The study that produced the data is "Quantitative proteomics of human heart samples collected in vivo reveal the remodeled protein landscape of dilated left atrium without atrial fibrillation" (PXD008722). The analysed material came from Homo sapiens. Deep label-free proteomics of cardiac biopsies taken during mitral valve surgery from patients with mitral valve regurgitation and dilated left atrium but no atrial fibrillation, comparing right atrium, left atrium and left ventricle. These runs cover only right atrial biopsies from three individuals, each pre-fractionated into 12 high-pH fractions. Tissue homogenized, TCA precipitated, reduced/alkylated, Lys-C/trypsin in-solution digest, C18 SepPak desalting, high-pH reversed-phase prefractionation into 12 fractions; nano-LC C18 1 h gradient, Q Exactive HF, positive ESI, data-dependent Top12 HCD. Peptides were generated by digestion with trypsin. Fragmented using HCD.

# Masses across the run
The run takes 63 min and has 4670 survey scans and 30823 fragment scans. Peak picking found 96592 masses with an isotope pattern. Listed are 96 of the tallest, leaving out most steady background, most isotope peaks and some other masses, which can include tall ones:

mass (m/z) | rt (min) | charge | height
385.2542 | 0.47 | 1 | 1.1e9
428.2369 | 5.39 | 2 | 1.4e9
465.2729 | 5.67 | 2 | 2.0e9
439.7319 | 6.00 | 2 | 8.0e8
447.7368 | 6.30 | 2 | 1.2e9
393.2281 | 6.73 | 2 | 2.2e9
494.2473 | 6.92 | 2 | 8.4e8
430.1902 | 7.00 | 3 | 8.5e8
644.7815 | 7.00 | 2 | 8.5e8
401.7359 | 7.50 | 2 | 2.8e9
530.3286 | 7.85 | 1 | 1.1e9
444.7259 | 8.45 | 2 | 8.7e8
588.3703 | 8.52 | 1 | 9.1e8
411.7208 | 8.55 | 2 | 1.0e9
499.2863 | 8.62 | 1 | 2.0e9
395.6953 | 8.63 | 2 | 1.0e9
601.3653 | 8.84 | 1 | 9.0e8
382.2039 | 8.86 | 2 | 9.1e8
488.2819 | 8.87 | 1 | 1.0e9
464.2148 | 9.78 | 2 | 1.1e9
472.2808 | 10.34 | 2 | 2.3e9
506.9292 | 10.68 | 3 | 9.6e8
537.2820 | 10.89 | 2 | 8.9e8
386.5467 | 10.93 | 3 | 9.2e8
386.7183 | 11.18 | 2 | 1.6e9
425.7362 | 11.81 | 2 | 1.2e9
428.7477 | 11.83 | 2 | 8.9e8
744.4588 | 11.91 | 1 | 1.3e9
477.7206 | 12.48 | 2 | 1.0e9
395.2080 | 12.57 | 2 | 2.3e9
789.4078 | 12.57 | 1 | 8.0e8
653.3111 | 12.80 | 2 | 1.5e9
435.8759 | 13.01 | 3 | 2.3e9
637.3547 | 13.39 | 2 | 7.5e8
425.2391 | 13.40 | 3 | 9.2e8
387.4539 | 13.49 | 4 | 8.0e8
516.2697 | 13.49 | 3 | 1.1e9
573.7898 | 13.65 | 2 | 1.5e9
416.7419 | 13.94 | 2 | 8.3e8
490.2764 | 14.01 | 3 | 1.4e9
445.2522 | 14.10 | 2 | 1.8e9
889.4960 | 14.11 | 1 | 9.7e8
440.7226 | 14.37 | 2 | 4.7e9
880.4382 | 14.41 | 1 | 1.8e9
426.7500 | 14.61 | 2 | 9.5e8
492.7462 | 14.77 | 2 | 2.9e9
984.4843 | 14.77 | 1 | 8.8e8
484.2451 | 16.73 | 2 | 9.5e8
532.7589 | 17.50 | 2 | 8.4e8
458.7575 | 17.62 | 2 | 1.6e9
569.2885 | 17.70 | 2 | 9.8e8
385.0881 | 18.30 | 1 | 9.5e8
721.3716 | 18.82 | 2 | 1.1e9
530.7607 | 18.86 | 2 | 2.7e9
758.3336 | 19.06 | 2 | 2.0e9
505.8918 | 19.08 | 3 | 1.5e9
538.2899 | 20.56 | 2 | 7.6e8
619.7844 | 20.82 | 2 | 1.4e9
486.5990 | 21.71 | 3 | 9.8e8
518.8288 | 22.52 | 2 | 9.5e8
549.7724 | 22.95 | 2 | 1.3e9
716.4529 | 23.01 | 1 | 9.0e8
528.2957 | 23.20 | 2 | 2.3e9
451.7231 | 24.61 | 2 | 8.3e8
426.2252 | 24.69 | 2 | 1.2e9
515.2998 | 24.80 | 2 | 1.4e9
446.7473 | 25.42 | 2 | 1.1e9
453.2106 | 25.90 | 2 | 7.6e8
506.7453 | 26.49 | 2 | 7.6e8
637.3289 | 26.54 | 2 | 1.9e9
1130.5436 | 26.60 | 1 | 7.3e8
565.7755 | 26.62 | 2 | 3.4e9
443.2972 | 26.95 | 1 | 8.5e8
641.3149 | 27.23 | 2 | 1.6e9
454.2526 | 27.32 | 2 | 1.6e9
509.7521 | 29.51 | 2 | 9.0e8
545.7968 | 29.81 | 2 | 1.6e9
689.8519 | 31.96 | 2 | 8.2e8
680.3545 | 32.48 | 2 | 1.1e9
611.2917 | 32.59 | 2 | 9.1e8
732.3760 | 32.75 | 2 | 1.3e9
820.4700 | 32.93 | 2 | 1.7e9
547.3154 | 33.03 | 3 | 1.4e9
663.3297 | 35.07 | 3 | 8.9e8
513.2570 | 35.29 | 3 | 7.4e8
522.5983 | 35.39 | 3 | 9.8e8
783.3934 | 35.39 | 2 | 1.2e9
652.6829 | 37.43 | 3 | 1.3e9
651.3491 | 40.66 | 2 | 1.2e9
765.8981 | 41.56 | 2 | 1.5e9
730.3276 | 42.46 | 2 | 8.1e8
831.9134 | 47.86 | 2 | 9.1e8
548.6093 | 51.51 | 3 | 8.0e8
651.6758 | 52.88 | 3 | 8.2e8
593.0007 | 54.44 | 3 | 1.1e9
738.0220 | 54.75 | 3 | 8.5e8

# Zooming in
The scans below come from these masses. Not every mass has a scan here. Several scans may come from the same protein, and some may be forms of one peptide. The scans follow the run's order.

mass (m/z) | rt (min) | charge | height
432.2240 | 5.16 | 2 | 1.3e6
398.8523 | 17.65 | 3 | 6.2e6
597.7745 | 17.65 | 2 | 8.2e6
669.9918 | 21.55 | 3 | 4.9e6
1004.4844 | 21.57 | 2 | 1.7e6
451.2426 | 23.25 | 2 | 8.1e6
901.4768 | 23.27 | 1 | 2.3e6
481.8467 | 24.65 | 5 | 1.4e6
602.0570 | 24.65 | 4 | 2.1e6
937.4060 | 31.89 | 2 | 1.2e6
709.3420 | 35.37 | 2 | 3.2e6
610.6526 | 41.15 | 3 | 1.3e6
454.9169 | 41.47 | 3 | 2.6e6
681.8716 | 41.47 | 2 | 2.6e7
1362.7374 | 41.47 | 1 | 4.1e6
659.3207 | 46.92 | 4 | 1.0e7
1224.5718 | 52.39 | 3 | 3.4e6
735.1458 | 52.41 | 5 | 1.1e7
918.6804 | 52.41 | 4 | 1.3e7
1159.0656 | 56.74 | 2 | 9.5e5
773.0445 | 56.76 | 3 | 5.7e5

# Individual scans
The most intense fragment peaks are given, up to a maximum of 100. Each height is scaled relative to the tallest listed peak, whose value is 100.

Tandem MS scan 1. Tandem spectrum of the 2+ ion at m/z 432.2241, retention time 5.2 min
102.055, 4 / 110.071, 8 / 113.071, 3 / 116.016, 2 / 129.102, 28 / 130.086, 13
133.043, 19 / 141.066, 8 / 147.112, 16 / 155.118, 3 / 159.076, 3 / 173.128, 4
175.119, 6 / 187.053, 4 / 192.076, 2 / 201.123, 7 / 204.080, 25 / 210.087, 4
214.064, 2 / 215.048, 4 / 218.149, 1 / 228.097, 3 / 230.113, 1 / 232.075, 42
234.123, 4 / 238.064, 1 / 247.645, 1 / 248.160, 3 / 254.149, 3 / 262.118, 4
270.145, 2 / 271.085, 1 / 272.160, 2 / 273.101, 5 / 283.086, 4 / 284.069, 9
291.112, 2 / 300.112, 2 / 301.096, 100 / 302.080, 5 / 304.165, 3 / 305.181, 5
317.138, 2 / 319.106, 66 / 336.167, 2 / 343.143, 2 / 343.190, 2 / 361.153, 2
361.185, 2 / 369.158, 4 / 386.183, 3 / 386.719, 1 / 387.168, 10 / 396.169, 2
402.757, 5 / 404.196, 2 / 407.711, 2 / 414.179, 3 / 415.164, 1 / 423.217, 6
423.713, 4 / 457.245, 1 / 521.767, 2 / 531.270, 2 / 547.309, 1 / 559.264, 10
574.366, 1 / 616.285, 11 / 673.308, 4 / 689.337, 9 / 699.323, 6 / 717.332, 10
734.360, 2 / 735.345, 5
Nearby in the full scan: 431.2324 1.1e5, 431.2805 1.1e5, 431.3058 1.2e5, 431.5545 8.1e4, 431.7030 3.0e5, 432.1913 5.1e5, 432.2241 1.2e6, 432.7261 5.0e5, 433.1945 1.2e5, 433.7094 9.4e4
First choice: C[Carbamidomethyl]RLEGTK, probable, 95%
From: SPARC-like protein 1 (SPARCL1, Q14515)
Fragment matches:
147.112  y1
248.160  y2
305.181  y3
547.309  y5
317.138  b2
559.264  b4
616.285  b5
717.332  b6
129.102  y1-H2O
130.086  y1-NH3
300.112  b2-NH3
699.323  b6-H2O
133.043  a1
531.270  a4
689.337  a6
423.217  precursor-H2O++
423.713  precursor-NH3++
102.055  imm E

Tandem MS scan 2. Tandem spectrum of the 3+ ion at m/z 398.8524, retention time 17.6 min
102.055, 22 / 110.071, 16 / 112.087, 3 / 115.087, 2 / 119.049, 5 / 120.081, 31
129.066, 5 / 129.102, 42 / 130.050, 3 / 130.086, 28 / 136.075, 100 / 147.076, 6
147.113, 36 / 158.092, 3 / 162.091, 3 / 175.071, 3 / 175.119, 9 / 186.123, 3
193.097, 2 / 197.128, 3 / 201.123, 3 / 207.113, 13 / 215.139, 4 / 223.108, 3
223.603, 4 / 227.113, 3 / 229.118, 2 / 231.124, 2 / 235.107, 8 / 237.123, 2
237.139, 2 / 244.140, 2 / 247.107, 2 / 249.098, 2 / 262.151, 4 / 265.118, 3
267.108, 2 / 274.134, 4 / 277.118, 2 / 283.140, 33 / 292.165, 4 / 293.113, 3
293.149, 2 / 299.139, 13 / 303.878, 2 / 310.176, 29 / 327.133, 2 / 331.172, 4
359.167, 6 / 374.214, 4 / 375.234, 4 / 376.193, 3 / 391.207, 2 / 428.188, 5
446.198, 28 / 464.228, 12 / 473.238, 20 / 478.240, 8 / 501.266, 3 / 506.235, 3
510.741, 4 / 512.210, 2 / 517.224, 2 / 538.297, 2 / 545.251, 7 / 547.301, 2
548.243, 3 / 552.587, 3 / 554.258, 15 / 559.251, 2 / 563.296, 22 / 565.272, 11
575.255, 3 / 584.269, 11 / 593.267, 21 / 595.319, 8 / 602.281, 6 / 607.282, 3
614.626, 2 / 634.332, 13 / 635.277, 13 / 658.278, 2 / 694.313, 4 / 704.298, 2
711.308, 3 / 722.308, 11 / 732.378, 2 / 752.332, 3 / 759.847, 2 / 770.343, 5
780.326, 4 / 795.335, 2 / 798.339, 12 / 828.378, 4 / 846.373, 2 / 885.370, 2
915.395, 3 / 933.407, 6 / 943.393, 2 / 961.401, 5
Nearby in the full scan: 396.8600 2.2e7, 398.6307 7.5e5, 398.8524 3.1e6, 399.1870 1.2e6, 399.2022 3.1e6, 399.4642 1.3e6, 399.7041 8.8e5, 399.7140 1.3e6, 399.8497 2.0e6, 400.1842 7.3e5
First choice: SSRDFEYYK, confident, 99%
From: Choline transporter-like protein 2 (SLC44A2, Q8IWA5)
Fragment matches:
147.113  y1
310.176  y2
473.238  y3
237.123  y3++
602.281  y4
510.741  y7++
554.258  y8++
175.071  b2
331.172  b3
446.198  b4
223.603  b4++
593.267  b5
722.308  b6
885.370  b7
129.102  y1-H2O
130.086  y1-NH3
292.165  y2-H2O
293.149  y2-NH3
584.269  y4-H2O
545.251  y8-H2O++
428.188  b4-H2O
575.255  b5-H2O
704.298  b6-H2O
147.076  a2
565.272  a5
694.313  a6
244.140  internal SR
265.118  internal EY-CO
277.118  internal FE
293.113  internal EY
299.139  internal YY-CO
327.133  internal YY
359.167  internal SRD
506.235  internal SRDF
548.243  internal RDFE
102.055  imm E
112.087  imm R-NH3
120.081  imm F
136.075  imm Y

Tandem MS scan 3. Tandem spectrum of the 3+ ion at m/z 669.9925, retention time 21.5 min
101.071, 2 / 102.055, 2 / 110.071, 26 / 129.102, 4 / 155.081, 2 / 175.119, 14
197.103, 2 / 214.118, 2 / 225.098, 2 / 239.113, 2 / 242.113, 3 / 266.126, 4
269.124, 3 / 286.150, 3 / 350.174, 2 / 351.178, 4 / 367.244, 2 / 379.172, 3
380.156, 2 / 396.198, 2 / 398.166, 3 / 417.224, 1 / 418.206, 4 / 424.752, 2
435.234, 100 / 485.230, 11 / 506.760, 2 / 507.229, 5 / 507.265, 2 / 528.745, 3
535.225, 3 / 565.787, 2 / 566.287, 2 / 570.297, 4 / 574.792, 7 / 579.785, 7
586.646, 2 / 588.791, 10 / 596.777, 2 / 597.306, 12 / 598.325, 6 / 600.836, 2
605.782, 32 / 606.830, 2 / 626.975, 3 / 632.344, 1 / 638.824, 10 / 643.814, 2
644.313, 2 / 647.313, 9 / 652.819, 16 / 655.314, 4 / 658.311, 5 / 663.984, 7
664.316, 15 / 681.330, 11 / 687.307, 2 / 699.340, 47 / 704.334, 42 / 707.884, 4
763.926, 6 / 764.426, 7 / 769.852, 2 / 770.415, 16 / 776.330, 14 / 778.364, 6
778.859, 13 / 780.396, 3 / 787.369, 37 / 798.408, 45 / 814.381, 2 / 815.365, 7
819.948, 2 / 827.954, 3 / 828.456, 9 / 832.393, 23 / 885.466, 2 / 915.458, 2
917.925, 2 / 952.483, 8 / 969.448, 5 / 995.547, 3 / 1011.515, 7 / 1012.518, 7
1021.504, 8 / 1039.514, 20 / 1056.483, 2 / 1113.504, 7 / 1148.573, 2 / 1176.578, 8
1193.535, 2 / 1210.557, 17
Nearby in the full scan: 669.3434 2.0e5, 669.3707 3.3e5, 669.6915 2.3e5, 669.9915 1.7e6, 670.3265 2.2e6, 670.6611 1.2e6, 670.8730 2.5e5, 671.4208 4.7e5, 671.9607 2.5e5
First choice: ERGLGGEVPGSHQGPDPYR, confident, 98%
From: Transmembrane protein 205 (TMEM205, Q6UW68)
Fragment matches:
175.119  y1
435.234  y3
647.313  y5
704.334  y6
832.393  y7
969.448  y8
485.230  y8++
1056.483  y9
528.745  y9++
1113.504  y10
1210.557  y11
605.782  y11++
655.314  y12++
626.975  y18+++
286.150  b2
570.297  b6
699.340  b7
350.174  b7++
798.408  b8
952.483  b10
1039.514  b11
1176.578  b12
588.791  b12++
652.819  b13++
681.330  b14++
787.369  b16++
417.224  y3-H2O
418.206  y3-NH3
687.307  y6-NH3
814.381  y7-H2O
815.365  y7-NH3
1193.535  y11-NH3
596.777  y11-H2O++
269.124  b2-NH3
780.396  b8-H2O
1021.504  b11-H2O
579.785  b12-H2O++
643.814  b13-H2O++
778.364  b16-H2O++
778.859  b16-NH3++
102.055  a1
770.415  a8
1011.515  a11
1148.573  a12
663.984  precursor-H2O+++
664.316  precursor-NH3+++
155.081  internal PG
197.103  internal SH-CO
225.098  internal SH
242.113  internal PGS
266.126  internal HQ
379.172  internal PGSH
398.166  internal QGPD
507.229  internal PGSHQ
101.071  imm Q
110.071  imm H
644.313  b13-H2O++ isotope
1012.518  a11 isotope

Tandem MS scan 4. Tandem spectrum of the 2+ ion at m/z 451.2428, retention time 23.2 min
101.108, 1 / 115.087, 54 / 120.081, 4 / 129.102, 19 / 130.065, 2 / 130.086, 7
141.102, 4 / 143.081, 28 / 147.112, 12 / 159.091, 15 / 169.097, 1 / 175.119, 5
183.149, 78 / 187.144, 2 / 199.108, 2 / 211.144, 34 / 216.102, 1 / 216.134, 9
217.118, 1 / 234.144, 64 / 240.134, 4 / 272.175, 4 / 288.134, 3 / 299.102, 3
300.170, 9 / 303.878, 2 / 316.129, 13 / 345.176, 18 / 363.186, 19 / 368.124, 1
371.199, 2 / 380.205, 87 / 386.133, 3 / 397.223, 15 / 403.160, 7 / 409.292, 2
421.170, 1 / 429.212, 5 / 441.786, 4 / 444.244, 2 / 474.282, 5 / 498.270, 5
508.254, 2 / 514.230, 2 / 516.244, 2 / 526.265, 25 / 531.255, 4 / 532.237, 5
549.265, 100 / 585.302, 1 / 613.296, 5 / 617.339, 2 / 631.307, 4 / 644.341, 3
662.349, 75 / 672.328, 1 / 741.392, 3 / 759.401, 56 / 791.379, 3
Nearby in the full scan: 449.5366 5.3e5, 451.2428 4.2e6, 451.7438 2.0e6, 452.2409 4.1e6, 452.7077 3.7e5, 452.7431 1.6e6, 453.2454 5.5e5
First choice: AAPLWESK, confident, 99%
From: 5'-AMP-activated protein kinase subunit gamma-2 (PRKAG2, Q9UGJ0)
Fragment matches:
147.112  y1
234.144  y2
363.186  y3
549.265  y4
662.349  y5
759.401  y6
380.205  y6++
143.081  b2
240.134  b3
129.102  y1-H2O
130.086  y1-NH3
216.134  y2-H2O
217.118  y2-NH3
345.176  y3-H2O
531.255  y4-H2O
532.237  y4-NH3
644.341  y5-H2O
741.392  y6-H2O
371.199  y6-H2O++
115.087  a2
141.102  internal AP-CO
169.097  internal AP
183.149  internal PL-CO
211.144  internal PL
272.175  internal LW-CO
288.134  internal WE-CO
300.170  internal LW
316.129  internal WE
397.223  internal PLW
403.160  internal WES
429.212  internal LWE
516.244  internal LWES
526.265  internal PLWE
613.296  internal PLWES
101.108  imm K
159.091  imm W

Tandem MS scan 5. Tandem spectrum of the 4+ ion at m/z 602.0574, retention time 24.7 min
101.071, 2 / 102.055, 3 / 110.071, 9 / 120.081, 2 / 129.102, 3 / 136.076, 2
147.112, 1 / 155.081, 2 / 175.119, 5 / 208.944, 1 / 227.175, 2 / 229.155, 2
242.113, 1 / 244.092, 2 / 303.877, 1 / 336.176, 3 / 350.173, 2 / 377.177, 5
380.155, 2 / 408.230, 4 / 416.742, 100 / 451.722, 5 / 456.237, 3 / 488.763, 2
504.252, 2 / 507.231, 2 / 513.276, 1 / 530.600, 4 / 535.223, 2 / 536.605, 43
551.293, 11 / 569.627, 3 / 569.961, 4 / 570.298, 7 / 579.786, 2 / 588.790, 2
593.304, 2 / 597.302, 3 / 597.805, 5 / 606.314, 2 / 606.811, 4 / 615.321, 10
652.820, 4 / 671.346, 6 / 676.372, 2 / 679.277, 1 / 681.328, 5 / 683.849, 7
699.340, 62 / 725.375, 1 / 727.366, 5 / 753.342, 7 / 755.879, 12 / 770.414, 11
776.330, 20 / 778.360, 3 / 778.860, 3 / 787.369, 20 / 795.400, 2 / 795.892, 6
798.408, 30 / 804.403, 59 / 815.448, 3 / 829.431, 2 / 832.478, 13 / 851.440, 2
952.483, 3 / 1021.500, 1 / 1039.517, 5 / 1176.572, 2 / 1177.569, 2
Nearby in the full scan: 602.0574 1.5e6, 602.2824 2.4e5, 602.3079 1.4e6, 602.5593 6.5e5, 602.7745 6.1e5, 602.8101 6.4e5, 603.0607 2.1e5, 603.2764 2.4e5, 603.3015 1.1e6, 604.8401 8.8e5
Relative to scan 3, the neutral mass is about 397.24 Da heavier. Recurring here: that scan's b10, b11, b12, b12++, b13++, b14++, b16++ and y1. Shifted by that mass, divided by the ion's charge: that scan's y3 to 832.478 (y6 here), y8++ to 683.849 (y11++ here), y9++ to 727.366 (y12++ here), y11++ to 804.403 (y14++ here).
First choice: ERGLGGEVPGSHQGPDPYRQLR, confident, 98%
From: Transmembrane protein 205 (TMEM205, Q6UW68)
Fragment matches:
175.119  y1
832.478  y6
416.742  y6++
551.293  y9++
615.321  y10++
683.849  y11++
456.237  y11+++
727.366  y12++
755.879  y13++
504.252  y13+++
804.403  y14++
536.605  y14+++
569.627  y15+++
513.276  b5
570.298  b6
699.340  b7
350.173  b7++
798.408  b8
952.483  b10
1039.517  b11
1176.572  b12
588.790  b12++
652.820  b13++
681.328  b14++
787.369  b16++
815.448  y6-NH3
408.230  y6-NH3++
606.314  y10-H2O++
606.811  y10-NH3++
795.400  y14-H2O++
795.892  y14-NH3++
1021.500  b11-H2O
579.786  b12-H2O++
778.360  b16-H2O++
778.860  b16-NH3++
102.055  a1
671.346  a7
770.414  a8
155.081  internal PG
242.113  internal PGS
244.092  internal GGE
507.231  internal PGSHQ
101.071  imm Q
110.071  imm H
136.076  imm Y
569.961  y15+++ isotope
1177.569  b12 isotope

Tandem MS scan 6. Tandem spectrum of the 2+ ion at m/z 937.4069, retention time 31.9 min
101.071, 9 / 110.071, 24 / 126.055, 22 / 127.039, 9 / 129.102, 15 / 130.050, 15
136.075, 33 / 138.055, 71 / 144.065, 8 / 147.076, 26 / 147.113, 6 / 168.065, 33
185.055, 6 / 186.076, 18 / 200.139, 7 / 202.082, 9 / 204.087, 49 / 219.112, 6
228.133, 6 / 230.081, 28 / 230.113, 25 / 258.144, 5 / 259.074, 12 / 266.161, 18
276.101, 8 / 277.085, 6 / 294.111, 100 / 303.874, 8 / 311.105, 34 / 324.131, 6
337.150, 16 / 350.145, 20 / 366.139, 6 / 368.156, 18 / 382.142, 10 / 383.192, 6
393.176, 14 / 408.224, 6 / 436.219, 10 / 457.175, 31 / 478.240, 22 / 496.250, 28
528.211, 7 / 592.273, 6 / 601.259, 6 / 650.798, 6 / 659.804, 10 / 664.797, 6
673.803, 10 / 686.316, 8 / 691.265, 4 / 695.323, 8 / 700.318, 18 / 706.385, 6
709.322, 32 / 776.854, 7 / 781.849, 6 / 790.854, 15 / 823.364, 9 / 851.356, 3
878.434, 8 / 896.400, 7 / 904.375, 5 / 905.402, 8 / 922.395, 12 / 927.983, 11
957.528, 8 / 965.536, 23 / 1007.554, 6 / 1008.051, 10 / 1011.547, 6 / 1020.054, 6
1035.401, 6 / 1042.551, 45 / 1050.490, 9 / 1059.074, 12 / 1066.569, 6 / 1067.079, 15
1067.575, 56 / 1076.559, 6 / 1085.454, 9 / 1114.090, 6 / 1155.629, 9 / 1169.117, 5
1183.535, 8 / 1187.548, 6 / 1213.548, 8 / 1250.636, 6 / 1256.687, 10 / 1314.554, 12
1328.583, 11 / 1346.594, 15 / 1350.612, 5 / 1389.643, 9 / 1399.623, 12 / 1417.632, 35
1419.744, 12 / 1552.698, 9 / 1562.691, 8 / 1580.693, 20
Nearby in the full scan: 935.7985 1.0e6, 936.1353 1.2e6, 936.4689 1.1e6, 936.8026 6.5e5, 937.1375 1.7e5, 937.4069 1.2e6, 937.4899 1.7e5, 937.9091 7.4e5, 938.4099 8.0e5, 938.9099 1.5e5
First choice: ETHKPLGDW[Dioxidation]SYAYM[Oxidation]Q, probable, 90%
From: Delta-1-pyrroline-5-carboxylate dehydrogenase, mitochondrial (ALDH4A1, P30038)
Fragment matches:
147.076  y1
294.111  y2
457.175  y3
528.211  y4
368.156  b3
496.250  b4
706.385  b6
878.434  b8
1183.535  b10
592.273  b10++
1346.594  b11
673.803  b11++
1417.632  b12
709.322  b12++
1580.693  b13
790.854  b13++
130.050  y1-NH3
230.113  y2-CH4SO
276.101  y2-H2O
277.085  y2-NH3
393.176  y3-CH4SO
1314.554  y11-CH4SO
350.145  b3-H2O
478.240  b4-H2O
1328.583  b11-H2O
664.797  b11-H2O++
1399.623  b12-H2O
700.318  b12-H2O++
1562.691  b13-H2O
781.849  b13-H2O++
1389.643  a12
1552.698  a13
905.402  precursor-CH4SO++
382.142  internal AYM[Oxidation]
383.192  internal PLGD
601.259  internal PLGDW[Dioxidation]
101.071  imm Q
110.071  imm H
136.075  imm Y

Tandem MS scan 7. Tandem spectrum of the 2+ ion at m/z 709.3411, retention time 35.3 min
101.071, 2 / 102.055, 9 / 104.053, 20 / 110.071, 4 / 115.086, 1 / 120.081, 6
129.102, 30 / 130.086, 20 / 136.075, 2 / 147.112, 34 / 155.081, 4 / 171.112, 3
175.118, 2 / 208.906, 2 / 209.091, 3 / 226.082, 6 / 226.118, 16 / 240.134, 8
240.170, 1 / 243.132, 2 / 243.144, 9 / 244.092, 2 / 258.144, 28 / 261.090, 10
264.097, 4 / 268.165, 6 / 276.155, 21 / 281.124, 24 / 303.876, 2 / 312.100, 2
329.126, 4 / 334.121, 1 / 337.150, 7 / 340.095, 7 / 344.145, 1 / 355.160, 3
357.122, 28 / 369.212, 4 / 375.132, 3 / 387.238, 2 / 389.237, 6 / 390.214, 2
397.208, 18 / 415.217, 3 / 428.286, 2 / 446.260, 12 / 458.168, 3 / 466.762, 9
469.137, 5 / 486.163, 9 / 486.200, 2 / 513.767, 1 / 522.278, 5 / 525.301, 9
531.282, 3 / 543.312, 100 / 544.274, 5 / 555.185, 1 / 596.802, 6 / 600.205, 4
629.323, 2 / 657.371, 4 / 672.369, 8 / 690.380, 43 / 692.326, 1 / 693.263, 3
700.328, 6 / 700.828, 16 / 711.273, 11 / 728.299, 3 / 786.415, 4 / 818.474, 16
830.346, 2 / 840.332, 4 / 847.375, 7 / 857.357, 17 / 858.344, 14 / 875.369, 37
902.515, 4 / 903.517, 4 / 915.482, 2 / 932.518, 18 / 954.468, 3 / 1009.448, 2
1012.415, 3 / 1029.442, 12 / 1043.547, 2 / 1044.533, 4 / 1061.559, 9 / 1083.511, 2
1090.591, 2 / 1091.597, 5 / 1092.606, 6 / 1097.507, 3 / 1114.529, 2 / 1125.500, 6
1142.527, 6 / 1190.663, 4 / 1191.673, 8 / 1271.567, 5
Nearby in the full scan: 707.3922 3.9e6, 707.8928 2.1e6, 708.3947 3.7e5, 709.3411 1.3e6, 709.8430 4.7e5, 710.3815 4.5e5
First choice: [Gln->pyro-Glu]-QNMENKFPGLEK, confident, 99%
From: Inositol polyphosphate 1-phosphatase (INPP1, P49441)
Fragment matches:
147.112  y1
276.155  y2
389.237  y3
446.260  y4
543.312  y5
690.380  y6
818.474  y7
932.518  y8
466.762  y8++
1061.559  y9
531.282  y9++
596.802  y10++
226.082  b2
357.122  b3
486.163  b4
600.205  b5
728.299  b6
875.369  b7
1029.442  b9
1142.527  b10
1271.567  b11
129.102  y1-H2O
130.086  y1-NH3
258.144  y2-H2O
525.301  y5-H2O
672.369  y6-H2O
915.482  y8-NH3
1043.547  y9-H2O
1044.533  y9-NH3
522.278  y9-H2O++
340.095  b3-NH3
469.137  b4-NH3
711.273  b6-NH3
857.357  b7-H2O
858.344  b7-NH3
1012.415  b9-NH3
1125.500  b10-NH3
329.126  a3
458.168  a4
847.375  a7
1114.529  a10
700.828  precursor-NH3++
155.081  internal PG
171.112  internal GL
243.132  internal LE
243.144  internal NK
244.092  internal EN
261.090  internal ME
268.165  internal PGL
375.132  internal NME
390.214  internal NKF
397.208  internal PGLE
101.071  imm Q
102.055  imm E
104.053  imm M
120.081  imm F

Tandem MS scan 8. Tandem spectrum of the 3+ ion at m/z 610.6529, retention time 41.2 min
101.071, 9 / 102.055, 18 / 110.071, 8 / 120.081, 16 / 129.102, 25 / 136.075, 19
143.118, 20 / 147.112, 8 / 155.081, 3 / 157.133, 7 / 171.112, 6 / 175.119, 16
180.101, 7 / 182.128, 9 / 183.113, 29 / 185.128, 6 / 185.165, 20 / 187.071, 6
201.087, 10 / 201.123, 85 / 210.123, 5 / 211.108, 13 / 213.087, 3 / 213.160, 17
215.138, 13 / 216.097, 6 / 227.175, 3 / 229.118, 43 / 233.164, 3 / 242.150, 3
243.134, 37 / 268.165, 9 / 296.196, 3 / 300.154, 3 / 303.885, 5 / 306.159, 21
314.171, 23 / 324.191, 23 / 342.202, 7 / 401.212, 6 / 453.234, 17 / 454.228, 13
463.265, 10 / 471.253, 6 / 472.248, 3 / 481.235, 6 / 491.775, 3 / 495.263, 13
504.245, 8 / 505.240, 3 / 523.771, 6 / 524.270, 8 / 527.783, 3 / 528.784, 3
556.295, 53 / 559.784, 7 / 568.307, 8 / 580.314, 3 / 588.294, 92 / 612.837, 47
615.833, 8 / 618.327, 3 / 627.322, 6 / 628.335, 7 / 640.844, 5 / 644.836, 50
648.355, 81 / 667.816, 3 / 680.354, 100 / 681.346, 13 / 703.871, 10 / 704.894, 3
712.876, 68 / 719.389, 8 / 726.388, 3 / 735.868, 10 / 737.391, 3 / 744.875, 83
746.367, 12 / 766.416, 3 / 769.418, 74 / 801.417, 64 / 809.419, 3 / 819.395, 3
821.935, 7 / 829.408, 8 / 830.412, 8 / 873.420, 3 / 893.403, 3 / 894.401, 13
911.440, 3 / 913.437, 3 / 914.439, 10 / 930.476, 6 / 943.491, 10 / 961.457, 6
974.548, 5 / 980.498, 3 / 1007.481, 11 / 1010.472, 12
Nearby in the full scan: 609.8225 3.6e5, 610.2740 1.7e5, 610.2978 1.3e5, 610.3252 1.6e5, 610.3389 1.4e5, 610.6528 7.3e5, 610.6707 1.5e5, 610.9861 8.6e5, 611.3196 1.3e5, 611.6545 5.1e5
First choice: EVLEALGEVM[Oxidation]VSRPRE, confident, 99%
From: ATP-binding cassette sub-family F member 1 (ABCF1, Q8NE71)
Fragment matches:
401.212  y3
495.263  y8++
559.784  y9++
588.294  y10++
644.836  y11++
680.354  y12++
744.875  y13++
801.417  y14++
229.118  b2
342.202  b3
627.322  y5-NH3
726.388  y6-NH3
873.420  y7-NH3
463.265  y8-CH4SO++
527.783  y9-CH4SO++
556.295  y10-CH4SO++
612.837  y11-CH4SO++
648.355  y12-CH4SO++
712.876  y13-CH4SO++
735.868  y13-H2O++
769.418  y14-CH4SO++
211.108  b2-H2O
324.191  b3-H2O
453.234  b4-H2O
524.270  b5-H2O
102.055  a1
201.123  a2
143.118  internal LG-CO
157.133  internal AL-CO
171.112  internal LG
185.128  internal AL
185.165  internal VL-CO
187.071  internal GE
201.087  internal EA
213.160  internal VL
215.138  internal LE-CO
242.150  internal ALG
243.134  internal LE
300.154  internal LGE
314.171  internal LEA

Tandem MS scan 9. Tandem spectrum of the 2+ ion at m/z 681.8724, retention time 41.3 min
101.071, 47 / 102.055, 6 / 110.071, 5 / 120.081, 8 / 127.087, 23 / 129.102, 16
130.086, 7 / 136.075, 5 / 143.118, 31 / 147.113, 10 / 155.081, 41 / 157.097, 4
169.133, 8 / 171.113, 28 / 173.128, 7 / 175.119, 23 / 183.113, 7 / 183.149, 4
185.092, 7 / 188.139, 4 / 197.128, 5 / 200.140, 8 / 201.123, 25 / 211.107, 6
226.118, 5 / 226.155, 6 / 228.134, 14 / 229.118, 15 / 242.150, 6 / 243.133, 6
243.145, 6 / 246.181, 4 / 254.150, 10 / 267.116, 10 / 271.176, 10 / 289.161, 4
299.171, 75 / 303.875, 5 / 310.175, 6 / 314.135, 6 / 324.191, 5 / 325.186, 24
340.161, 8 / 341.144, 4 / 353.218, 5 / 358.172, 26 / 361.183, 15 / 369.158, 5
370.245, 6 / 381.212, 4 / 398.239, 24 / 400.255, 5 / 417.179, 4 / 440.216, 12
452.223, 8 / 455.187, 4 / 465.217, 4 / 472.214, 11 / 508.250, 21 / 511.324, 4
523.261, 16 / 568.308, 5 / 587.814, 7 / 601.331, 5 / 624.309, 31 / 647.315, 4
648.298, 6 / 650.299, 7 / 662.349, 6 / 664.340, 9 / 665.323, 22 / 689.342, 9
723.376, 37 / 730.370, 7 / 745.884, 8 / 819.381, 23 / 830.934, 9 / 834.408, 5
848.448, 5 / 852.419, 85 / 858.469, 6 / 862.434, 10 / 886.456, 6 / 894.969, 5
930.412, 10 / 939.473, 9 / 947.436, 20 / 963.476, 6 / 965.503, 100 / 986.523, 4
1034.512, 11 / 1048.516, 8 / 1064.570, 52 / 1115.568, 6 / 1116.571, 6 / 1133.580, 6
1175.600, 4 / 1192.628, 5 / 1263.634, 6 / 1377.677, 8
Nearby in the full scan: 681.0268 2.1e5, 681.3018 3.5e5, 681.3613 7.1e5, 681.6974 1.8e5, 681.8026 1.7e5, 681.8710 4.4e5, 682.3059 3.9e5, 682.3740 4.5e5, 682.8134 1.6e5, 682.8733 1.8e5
First choice: GLQVIEVTAYNR, confident, 99%
From: Alpha-sarcoglycan (SGCA, Q16586)
Fragment matches:
175.119  y1
289.161  y2
452.223  y3
523.261  y4
624.309  y5
723.376  y6
852.419  y7
965.503  y8
1064.570  y9
1192.628  y10
171.113  b2
299.171  b3
398.239  b4
511.324  b5
834.408  y7-H2O
1175.600  y10-NH3
587.814  y10-H2O++
381.212  b4-NH3
143.118  a2
271.176  a3
370.245  a4
173.128  internal VT-CO
183.113  internal VT-H2O
200.140  internal QV-CO
201.123  internal VT
211.107  internal EV-H2O
228.134  internal QV
229.118  internal EV
242.150  internal LQ
243.133  internal IE
101.071  imm Q
102.055  imm E
136.075  imm Y

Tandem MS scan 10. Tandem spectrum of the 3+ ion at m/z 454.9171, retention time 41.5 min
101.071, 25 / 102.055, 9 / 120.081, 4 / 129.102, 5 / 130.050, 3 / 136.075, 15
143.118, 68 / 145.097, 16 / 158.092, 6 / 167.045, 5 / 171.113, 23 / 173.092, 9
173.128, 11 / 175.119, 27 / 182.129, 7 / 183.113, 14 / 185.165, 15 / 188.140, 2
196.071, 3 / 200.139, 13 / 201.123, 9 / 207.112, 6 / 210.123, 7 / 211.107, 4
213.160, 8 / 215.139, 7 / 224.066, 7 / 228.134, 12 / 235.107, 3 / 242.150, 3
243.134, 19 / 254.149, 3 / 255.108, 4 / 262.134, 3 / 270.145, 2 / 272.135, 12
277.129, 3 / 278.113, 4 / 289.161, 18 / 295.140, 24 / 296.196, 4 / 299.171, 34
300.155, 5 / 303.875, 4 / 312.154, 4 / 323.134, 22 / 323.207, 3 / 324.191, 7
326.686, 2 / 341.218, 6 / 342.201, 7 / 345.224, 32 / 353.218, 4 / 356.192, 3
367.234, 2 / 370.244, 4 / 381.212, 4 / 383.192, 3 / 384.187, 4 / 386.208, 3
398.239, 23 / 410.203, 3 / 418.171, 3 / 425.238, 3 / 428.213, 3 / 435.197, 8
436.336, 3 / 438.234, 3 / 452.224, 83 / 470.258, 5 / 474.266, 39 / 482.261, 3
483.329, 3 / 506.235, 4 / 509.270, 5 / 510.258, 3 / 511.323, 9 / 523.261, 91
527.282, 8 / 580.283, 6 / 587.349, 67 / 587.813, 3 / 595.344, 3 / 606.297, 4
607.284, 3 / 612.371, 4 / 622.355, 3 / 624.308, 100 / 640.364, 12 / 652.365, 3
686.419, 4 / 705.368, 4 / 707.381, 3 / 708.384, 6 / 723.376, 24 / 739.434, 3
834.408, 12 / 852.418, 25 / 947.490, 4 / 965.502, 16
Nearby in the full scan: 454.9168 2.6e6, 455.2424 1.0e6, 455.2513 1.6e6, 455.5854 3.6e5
The same neutral mass as scan 9, at another charge and at about the same time. Shared peaks include that scan's y1, y2, y3, y4, y5, y6, y7 and y8.
First choice: GLQVIEVTAYNR, confident, 99%
From: Alpha-sarcoglycan (SGCA, Q16586)
Fragment matches:
175.119  y1
289.161  y2
452.224  y3
523.261  y4
262.134  y4++
624.308  y5
723.376  y6
852.418  y7
965.502  y8
171.113  b2
299.171  b3
398.239  b4
511.323  b5
640.364  b6
739.434  b7
158.092  y1-NH3
272.135  y2-NH3
435.197  y3-NH3
506.235  y4-NH3
606.297  y5-H2O
607.284  y5-NH3
705.368  y6-H2O
834.408  y7-H2O
947.490  y8-H2O
587.813  y10-H2O++
381.212  b4-NH3
622.355  b6-H2O
143.118  a2
370.244  a4
483.329  a5
612.371  a6
145.097  internal TA-CO
173.092  internal TA
173.128  internal VT-CO
183.113  internal VT-H2O
185.165  internal VI-CO
200.139  internal QV-CO
201.123  internal VT
207.112  internal AY-CO
213.160  internal VI
215.139  internal IE-CO
228.134  internal QV
235.107  internal AY
242.150  internal LQ
243.134  internal IE
278.113  internal YN
324.191  internal VIE-H2O
341.218  internal LQV
342.201  internal VIE
470.258  internal QVIE
101.071  imm Q
102.055  imm E
136.075  imm Y

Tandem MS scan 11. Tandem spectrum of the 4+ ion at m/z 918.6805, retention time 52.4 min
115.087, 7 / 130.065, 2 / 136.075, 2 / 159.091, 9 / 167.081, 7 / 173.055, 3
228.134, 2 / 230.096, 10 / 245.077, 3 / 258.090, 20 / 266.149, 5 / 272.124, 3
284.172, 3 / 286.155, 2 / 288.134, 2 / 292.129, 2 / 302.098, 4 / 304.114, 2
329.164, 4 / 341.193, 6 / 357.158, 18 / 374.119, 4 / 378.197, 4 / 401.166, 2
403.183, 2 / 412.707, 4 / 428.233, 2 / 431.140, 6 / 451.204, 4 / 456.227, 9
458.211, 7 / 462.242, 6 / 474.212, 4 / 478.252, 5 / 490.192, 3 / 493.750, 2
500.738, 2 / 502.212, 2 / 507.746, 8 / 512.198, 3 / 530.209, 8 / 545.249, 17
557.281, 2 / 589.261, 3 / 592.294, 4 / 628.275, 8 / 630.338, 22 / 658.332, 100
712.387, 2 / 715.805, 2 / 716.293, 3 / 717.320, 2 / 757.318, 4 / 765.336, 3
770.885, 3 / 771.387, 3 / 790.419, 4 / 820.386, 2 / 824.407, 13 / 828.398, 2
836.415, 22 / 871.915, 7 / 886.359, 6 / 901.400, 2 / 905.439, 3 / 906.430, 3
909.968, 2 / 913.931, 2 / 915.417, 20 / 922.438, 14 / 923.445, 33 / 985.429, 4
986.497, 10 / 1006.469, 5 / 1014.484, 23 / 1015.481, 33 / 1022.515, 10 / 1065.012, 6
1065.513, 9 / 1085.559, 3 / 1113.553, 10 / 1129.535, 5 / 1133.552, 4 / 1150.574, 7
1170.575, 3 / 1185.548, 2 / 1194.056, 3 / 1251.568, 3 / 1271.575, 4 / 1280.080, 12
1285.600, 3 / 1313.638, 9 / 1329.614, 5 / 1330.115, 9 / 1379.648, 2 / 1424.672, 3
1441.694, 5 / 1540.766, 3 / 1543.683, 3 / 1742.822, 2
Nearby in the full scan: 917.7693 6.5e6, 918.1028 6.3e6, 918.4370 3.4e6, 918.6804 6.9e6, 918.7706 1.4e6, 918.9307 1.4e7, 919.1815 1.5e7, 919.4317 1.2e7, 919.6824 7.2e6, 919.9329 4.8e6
First choice: GRMEAIPC[Carbamidomethyl]VVGDEEVWTSDVQYQVSPFNHGHK, confident, 99%
From: Delta-1-pyrroline-5-carboxylate dehydrogenase, mitochondrial (ALDH4A1, P30038)
Fragment matches:
284.172  y2
341.193  y3
478.252  y4
592.294  y5
836.415  y7
923.445  y8
1022.515  y9
1150.574  y10
1313.638  y11
1441.694  y12
1540.766  y13
770.885  y13++
828.398  y14++
1742.822  y15
871.915  y15++
922.438  y16++
1015.481  y17++
1065.012  y18++
1129.535  y19++
1194.056  y20++
1251.568  y21++
1280.080  y22++
1329.614  y23++
474.212  b4
545.249  b5
658.332  b6
378.197  b7++
915.417  b8
458.211  b8++
1014.484  b9
507.746  b9++
1113.553  b10
557.281  b10++
1170.575  b11
1285.600  b12
1543.683  b14
905.439  y8-H2O
1133.552  y10-NH3
1424.672  y12-NH3
913.931  y16-NH3++
1006.469  y17-H2O++
1185.548  y20-NH3++
1271.575  y22-NH3++
630.338  a6
986.497  a9
1085.559  a10
173.055  internal GD
228.134  internal VQ
230.096  internal PC[Carbamidomethyl]-CO
245.077  internal DE
258.090  internal PC[Carbamidomethyl]
272.124  internal VGD
286.155  internal VW
288.134  internal WT
292.129  internal QY
302.098  internal GDE
304.114  internal TSD
357.158  internal PC[Carbamidomethyl]V
374.119  internal DEE
401.166  internal VGDE
403.183  internal TSDV
431.140  internal GDEE
456.227  internal PC[Carbamidomethyl]VV
490.192  internal WTSD
628.275  internal PC[Carbamidomethyl]VVGD
136.075  imm Y
159.091  imm W
771.387  y13++ isotope
1065.513  y18++ isotope
1330.115  y23++ isotope

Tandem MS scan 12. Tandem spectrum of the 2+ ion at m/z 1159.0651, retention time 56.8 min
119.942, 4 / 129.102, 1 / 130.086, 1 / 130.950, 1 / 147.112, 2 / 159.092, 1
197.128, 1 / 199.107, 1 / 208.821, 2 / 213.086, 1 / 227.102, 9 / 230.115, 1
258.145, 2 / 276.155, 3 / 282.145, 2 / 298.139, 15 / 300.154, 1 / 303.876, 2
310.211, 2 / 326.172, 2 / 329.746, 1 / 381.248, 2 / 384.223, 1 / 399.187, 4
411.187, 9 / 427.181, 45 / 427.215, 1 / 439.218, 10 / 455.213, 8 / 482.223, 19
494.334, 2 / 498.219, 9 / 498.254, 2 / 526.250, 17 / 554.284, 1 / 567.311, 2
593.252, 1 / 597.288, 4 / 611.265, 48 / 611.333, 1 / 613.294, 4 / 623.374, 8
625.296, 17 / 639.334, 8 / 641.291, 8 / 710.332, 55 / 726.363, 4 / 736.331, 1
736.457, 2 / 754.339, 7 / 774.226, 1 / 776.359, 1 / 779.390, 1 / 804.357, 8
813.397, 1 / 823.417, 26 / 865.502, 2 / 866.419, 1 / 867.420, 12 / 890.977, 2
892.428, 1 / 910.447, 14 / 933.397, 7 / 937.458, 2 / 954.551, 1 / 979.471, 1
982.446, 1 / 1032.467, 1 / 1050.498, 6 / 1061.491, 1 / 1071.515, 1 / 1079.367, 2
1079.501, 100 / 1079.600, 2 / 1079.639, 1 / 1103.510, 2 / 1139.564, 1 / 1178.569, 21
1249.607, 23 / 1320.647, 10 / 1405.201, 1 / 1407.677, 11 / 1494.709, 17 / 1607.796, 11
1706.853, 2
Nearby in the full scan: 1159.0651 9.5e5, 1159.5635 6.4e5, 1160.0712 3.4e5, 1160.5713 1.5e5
First choice: [Acetyl]-AAPEAEVLSSAAVPDLEWYEK, confident, 99%
From: MAD2L1-binding protein (MAD2L1BP, Q15013)
Fragment matches:
147.112  y1
276.155  y2
439.218  y3
625.296  y4
754.339  y5
867.420  y6
982.446  y7
1079.501  y8
1178.569  y9
1249.607  y10
1320.647  y11
1407.677  y12
1494.709  y13
1607.796  y14
1706.853  y15
282.145  b3
411.187  b4
482.223  b5
611.265  b6
710.332  b7
823.417  b8
910.447  b9
1139.564  b12
129.102  y1-H2O
130.086  y1-NH3
258.145  y2-H2O
736.331  y5-H2O
1061.491  y8-H2O
593.252  b6-H2O
979.471  b10-H2O
1050.498  b11-H2O
197.128  internal VP
199.107  internal PE-CO
213.086  internal PD
227.102  internal PE
230.115  internal SAA
298.139  internal APE
300.154  internal AEV
326.172  internal PDL
427.181  internal PEAE
455.213  internal PDLE
526.250  internal PEAEV
639.334  internal PEAEVL
641.291  internal PDLEW
804.357  internal PDLEWY
159.092  imm W

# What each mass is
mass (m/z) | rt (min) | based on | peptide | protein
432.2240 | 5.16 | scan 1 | C[Carbamidomethyl]RLEGTK | SPARCL1
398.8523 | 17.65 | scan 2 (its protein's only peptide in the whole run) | SSRDFEYYK | SLC44A2 (rests on one peptide)
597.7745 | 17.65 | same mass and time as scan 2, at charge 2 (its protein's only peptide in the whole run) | SSRDFEYYK | SLC44A2 (rests on one peptide)
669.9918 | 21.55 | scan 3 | ERGLGGEVPGSHQGPDPYR | TMEM205
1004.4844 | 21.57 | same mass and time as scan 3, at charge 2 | ERGLGGEVPGSHQGPDPYR | TMEM205
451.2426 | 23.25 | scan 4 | AAPLWESK | PRKAG2
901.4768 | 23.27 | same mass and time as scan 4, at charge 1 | AAPLWESK | PRKAG2
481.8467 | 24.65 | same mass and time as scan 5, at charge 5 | ERGLGGEVPGSHQGPDPYRQLR | TMEM205
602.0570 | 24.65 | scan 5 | ERGLGGEVPGSHQGPDPYRQLR | TMEM205
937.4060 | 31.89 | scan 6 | ETHKPLGDW[Dioxidation]SYAYM[Oxidation]Q | ALDH4A1
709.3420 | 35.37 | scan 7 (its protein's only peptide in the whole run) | [Gln->pyro-Glu]-QNMENKFPGLEK | INPP1 (rests on one peptide)
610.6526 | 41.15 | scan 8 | EVLEALGEVM[Oxidation]VSRPRE | ABCF1
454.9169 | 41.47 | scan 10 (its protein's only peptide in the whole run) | GLQVIEVTAYNR | SGCA (rests on one peptide)
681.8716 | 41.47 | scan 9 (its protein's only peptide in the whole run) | GLQVIEVTAYNR | SGCA (rests on one peptide)
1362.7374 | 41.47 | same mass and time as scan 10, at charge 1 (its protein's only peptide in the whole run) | GLQVIEVTAYNR | SGCA (rests on one peptide)
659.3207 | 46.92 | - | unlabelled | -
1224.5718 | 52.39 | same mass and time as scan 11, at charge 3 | GRMEAIPC[Carbamidomethyl]VVGDEEVWTSDVQYQVSPFNHGHK | ALDH4A1
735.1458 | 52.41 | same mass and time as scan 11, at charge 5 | GRMEAIPC[Carbamidomethyl]VVGDEEVWTSDVQYQVSPFNHGHK | ALDH4A1
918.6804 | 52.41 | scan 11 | GRMEAIPC[Carbamidomethyl]VVGDEEVWTSDVQYQVSPFNHGHK | ALDH4A1
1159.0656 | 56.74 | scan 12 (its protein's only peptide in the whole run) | [Acetyl]-AAPEAEVLSSAAVPDLEWYEK | MAD2L1BP (rests on one peptide)
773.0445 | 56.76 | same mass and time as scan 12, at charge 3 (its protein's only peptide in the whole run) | [Acetyl]-AAPEAEVLSSAAVPDLEWYEK | MAD2L1BP (rests on one peptide)

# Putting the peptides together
- Scans 3 and 5: 2 peptides of Transmembrane protein 205 (TMEM205, Q6UW68). These scans cover residues 123-144 of its 189 residues.
- Scans 6 and 11: 2 peptides of Delta-1-pyrroline-5-carboxylate dehydrogenase, mitochondrial (ALDH4A1, P30038). These scans cover residues 59-90 and 549-563 of its 563 residues.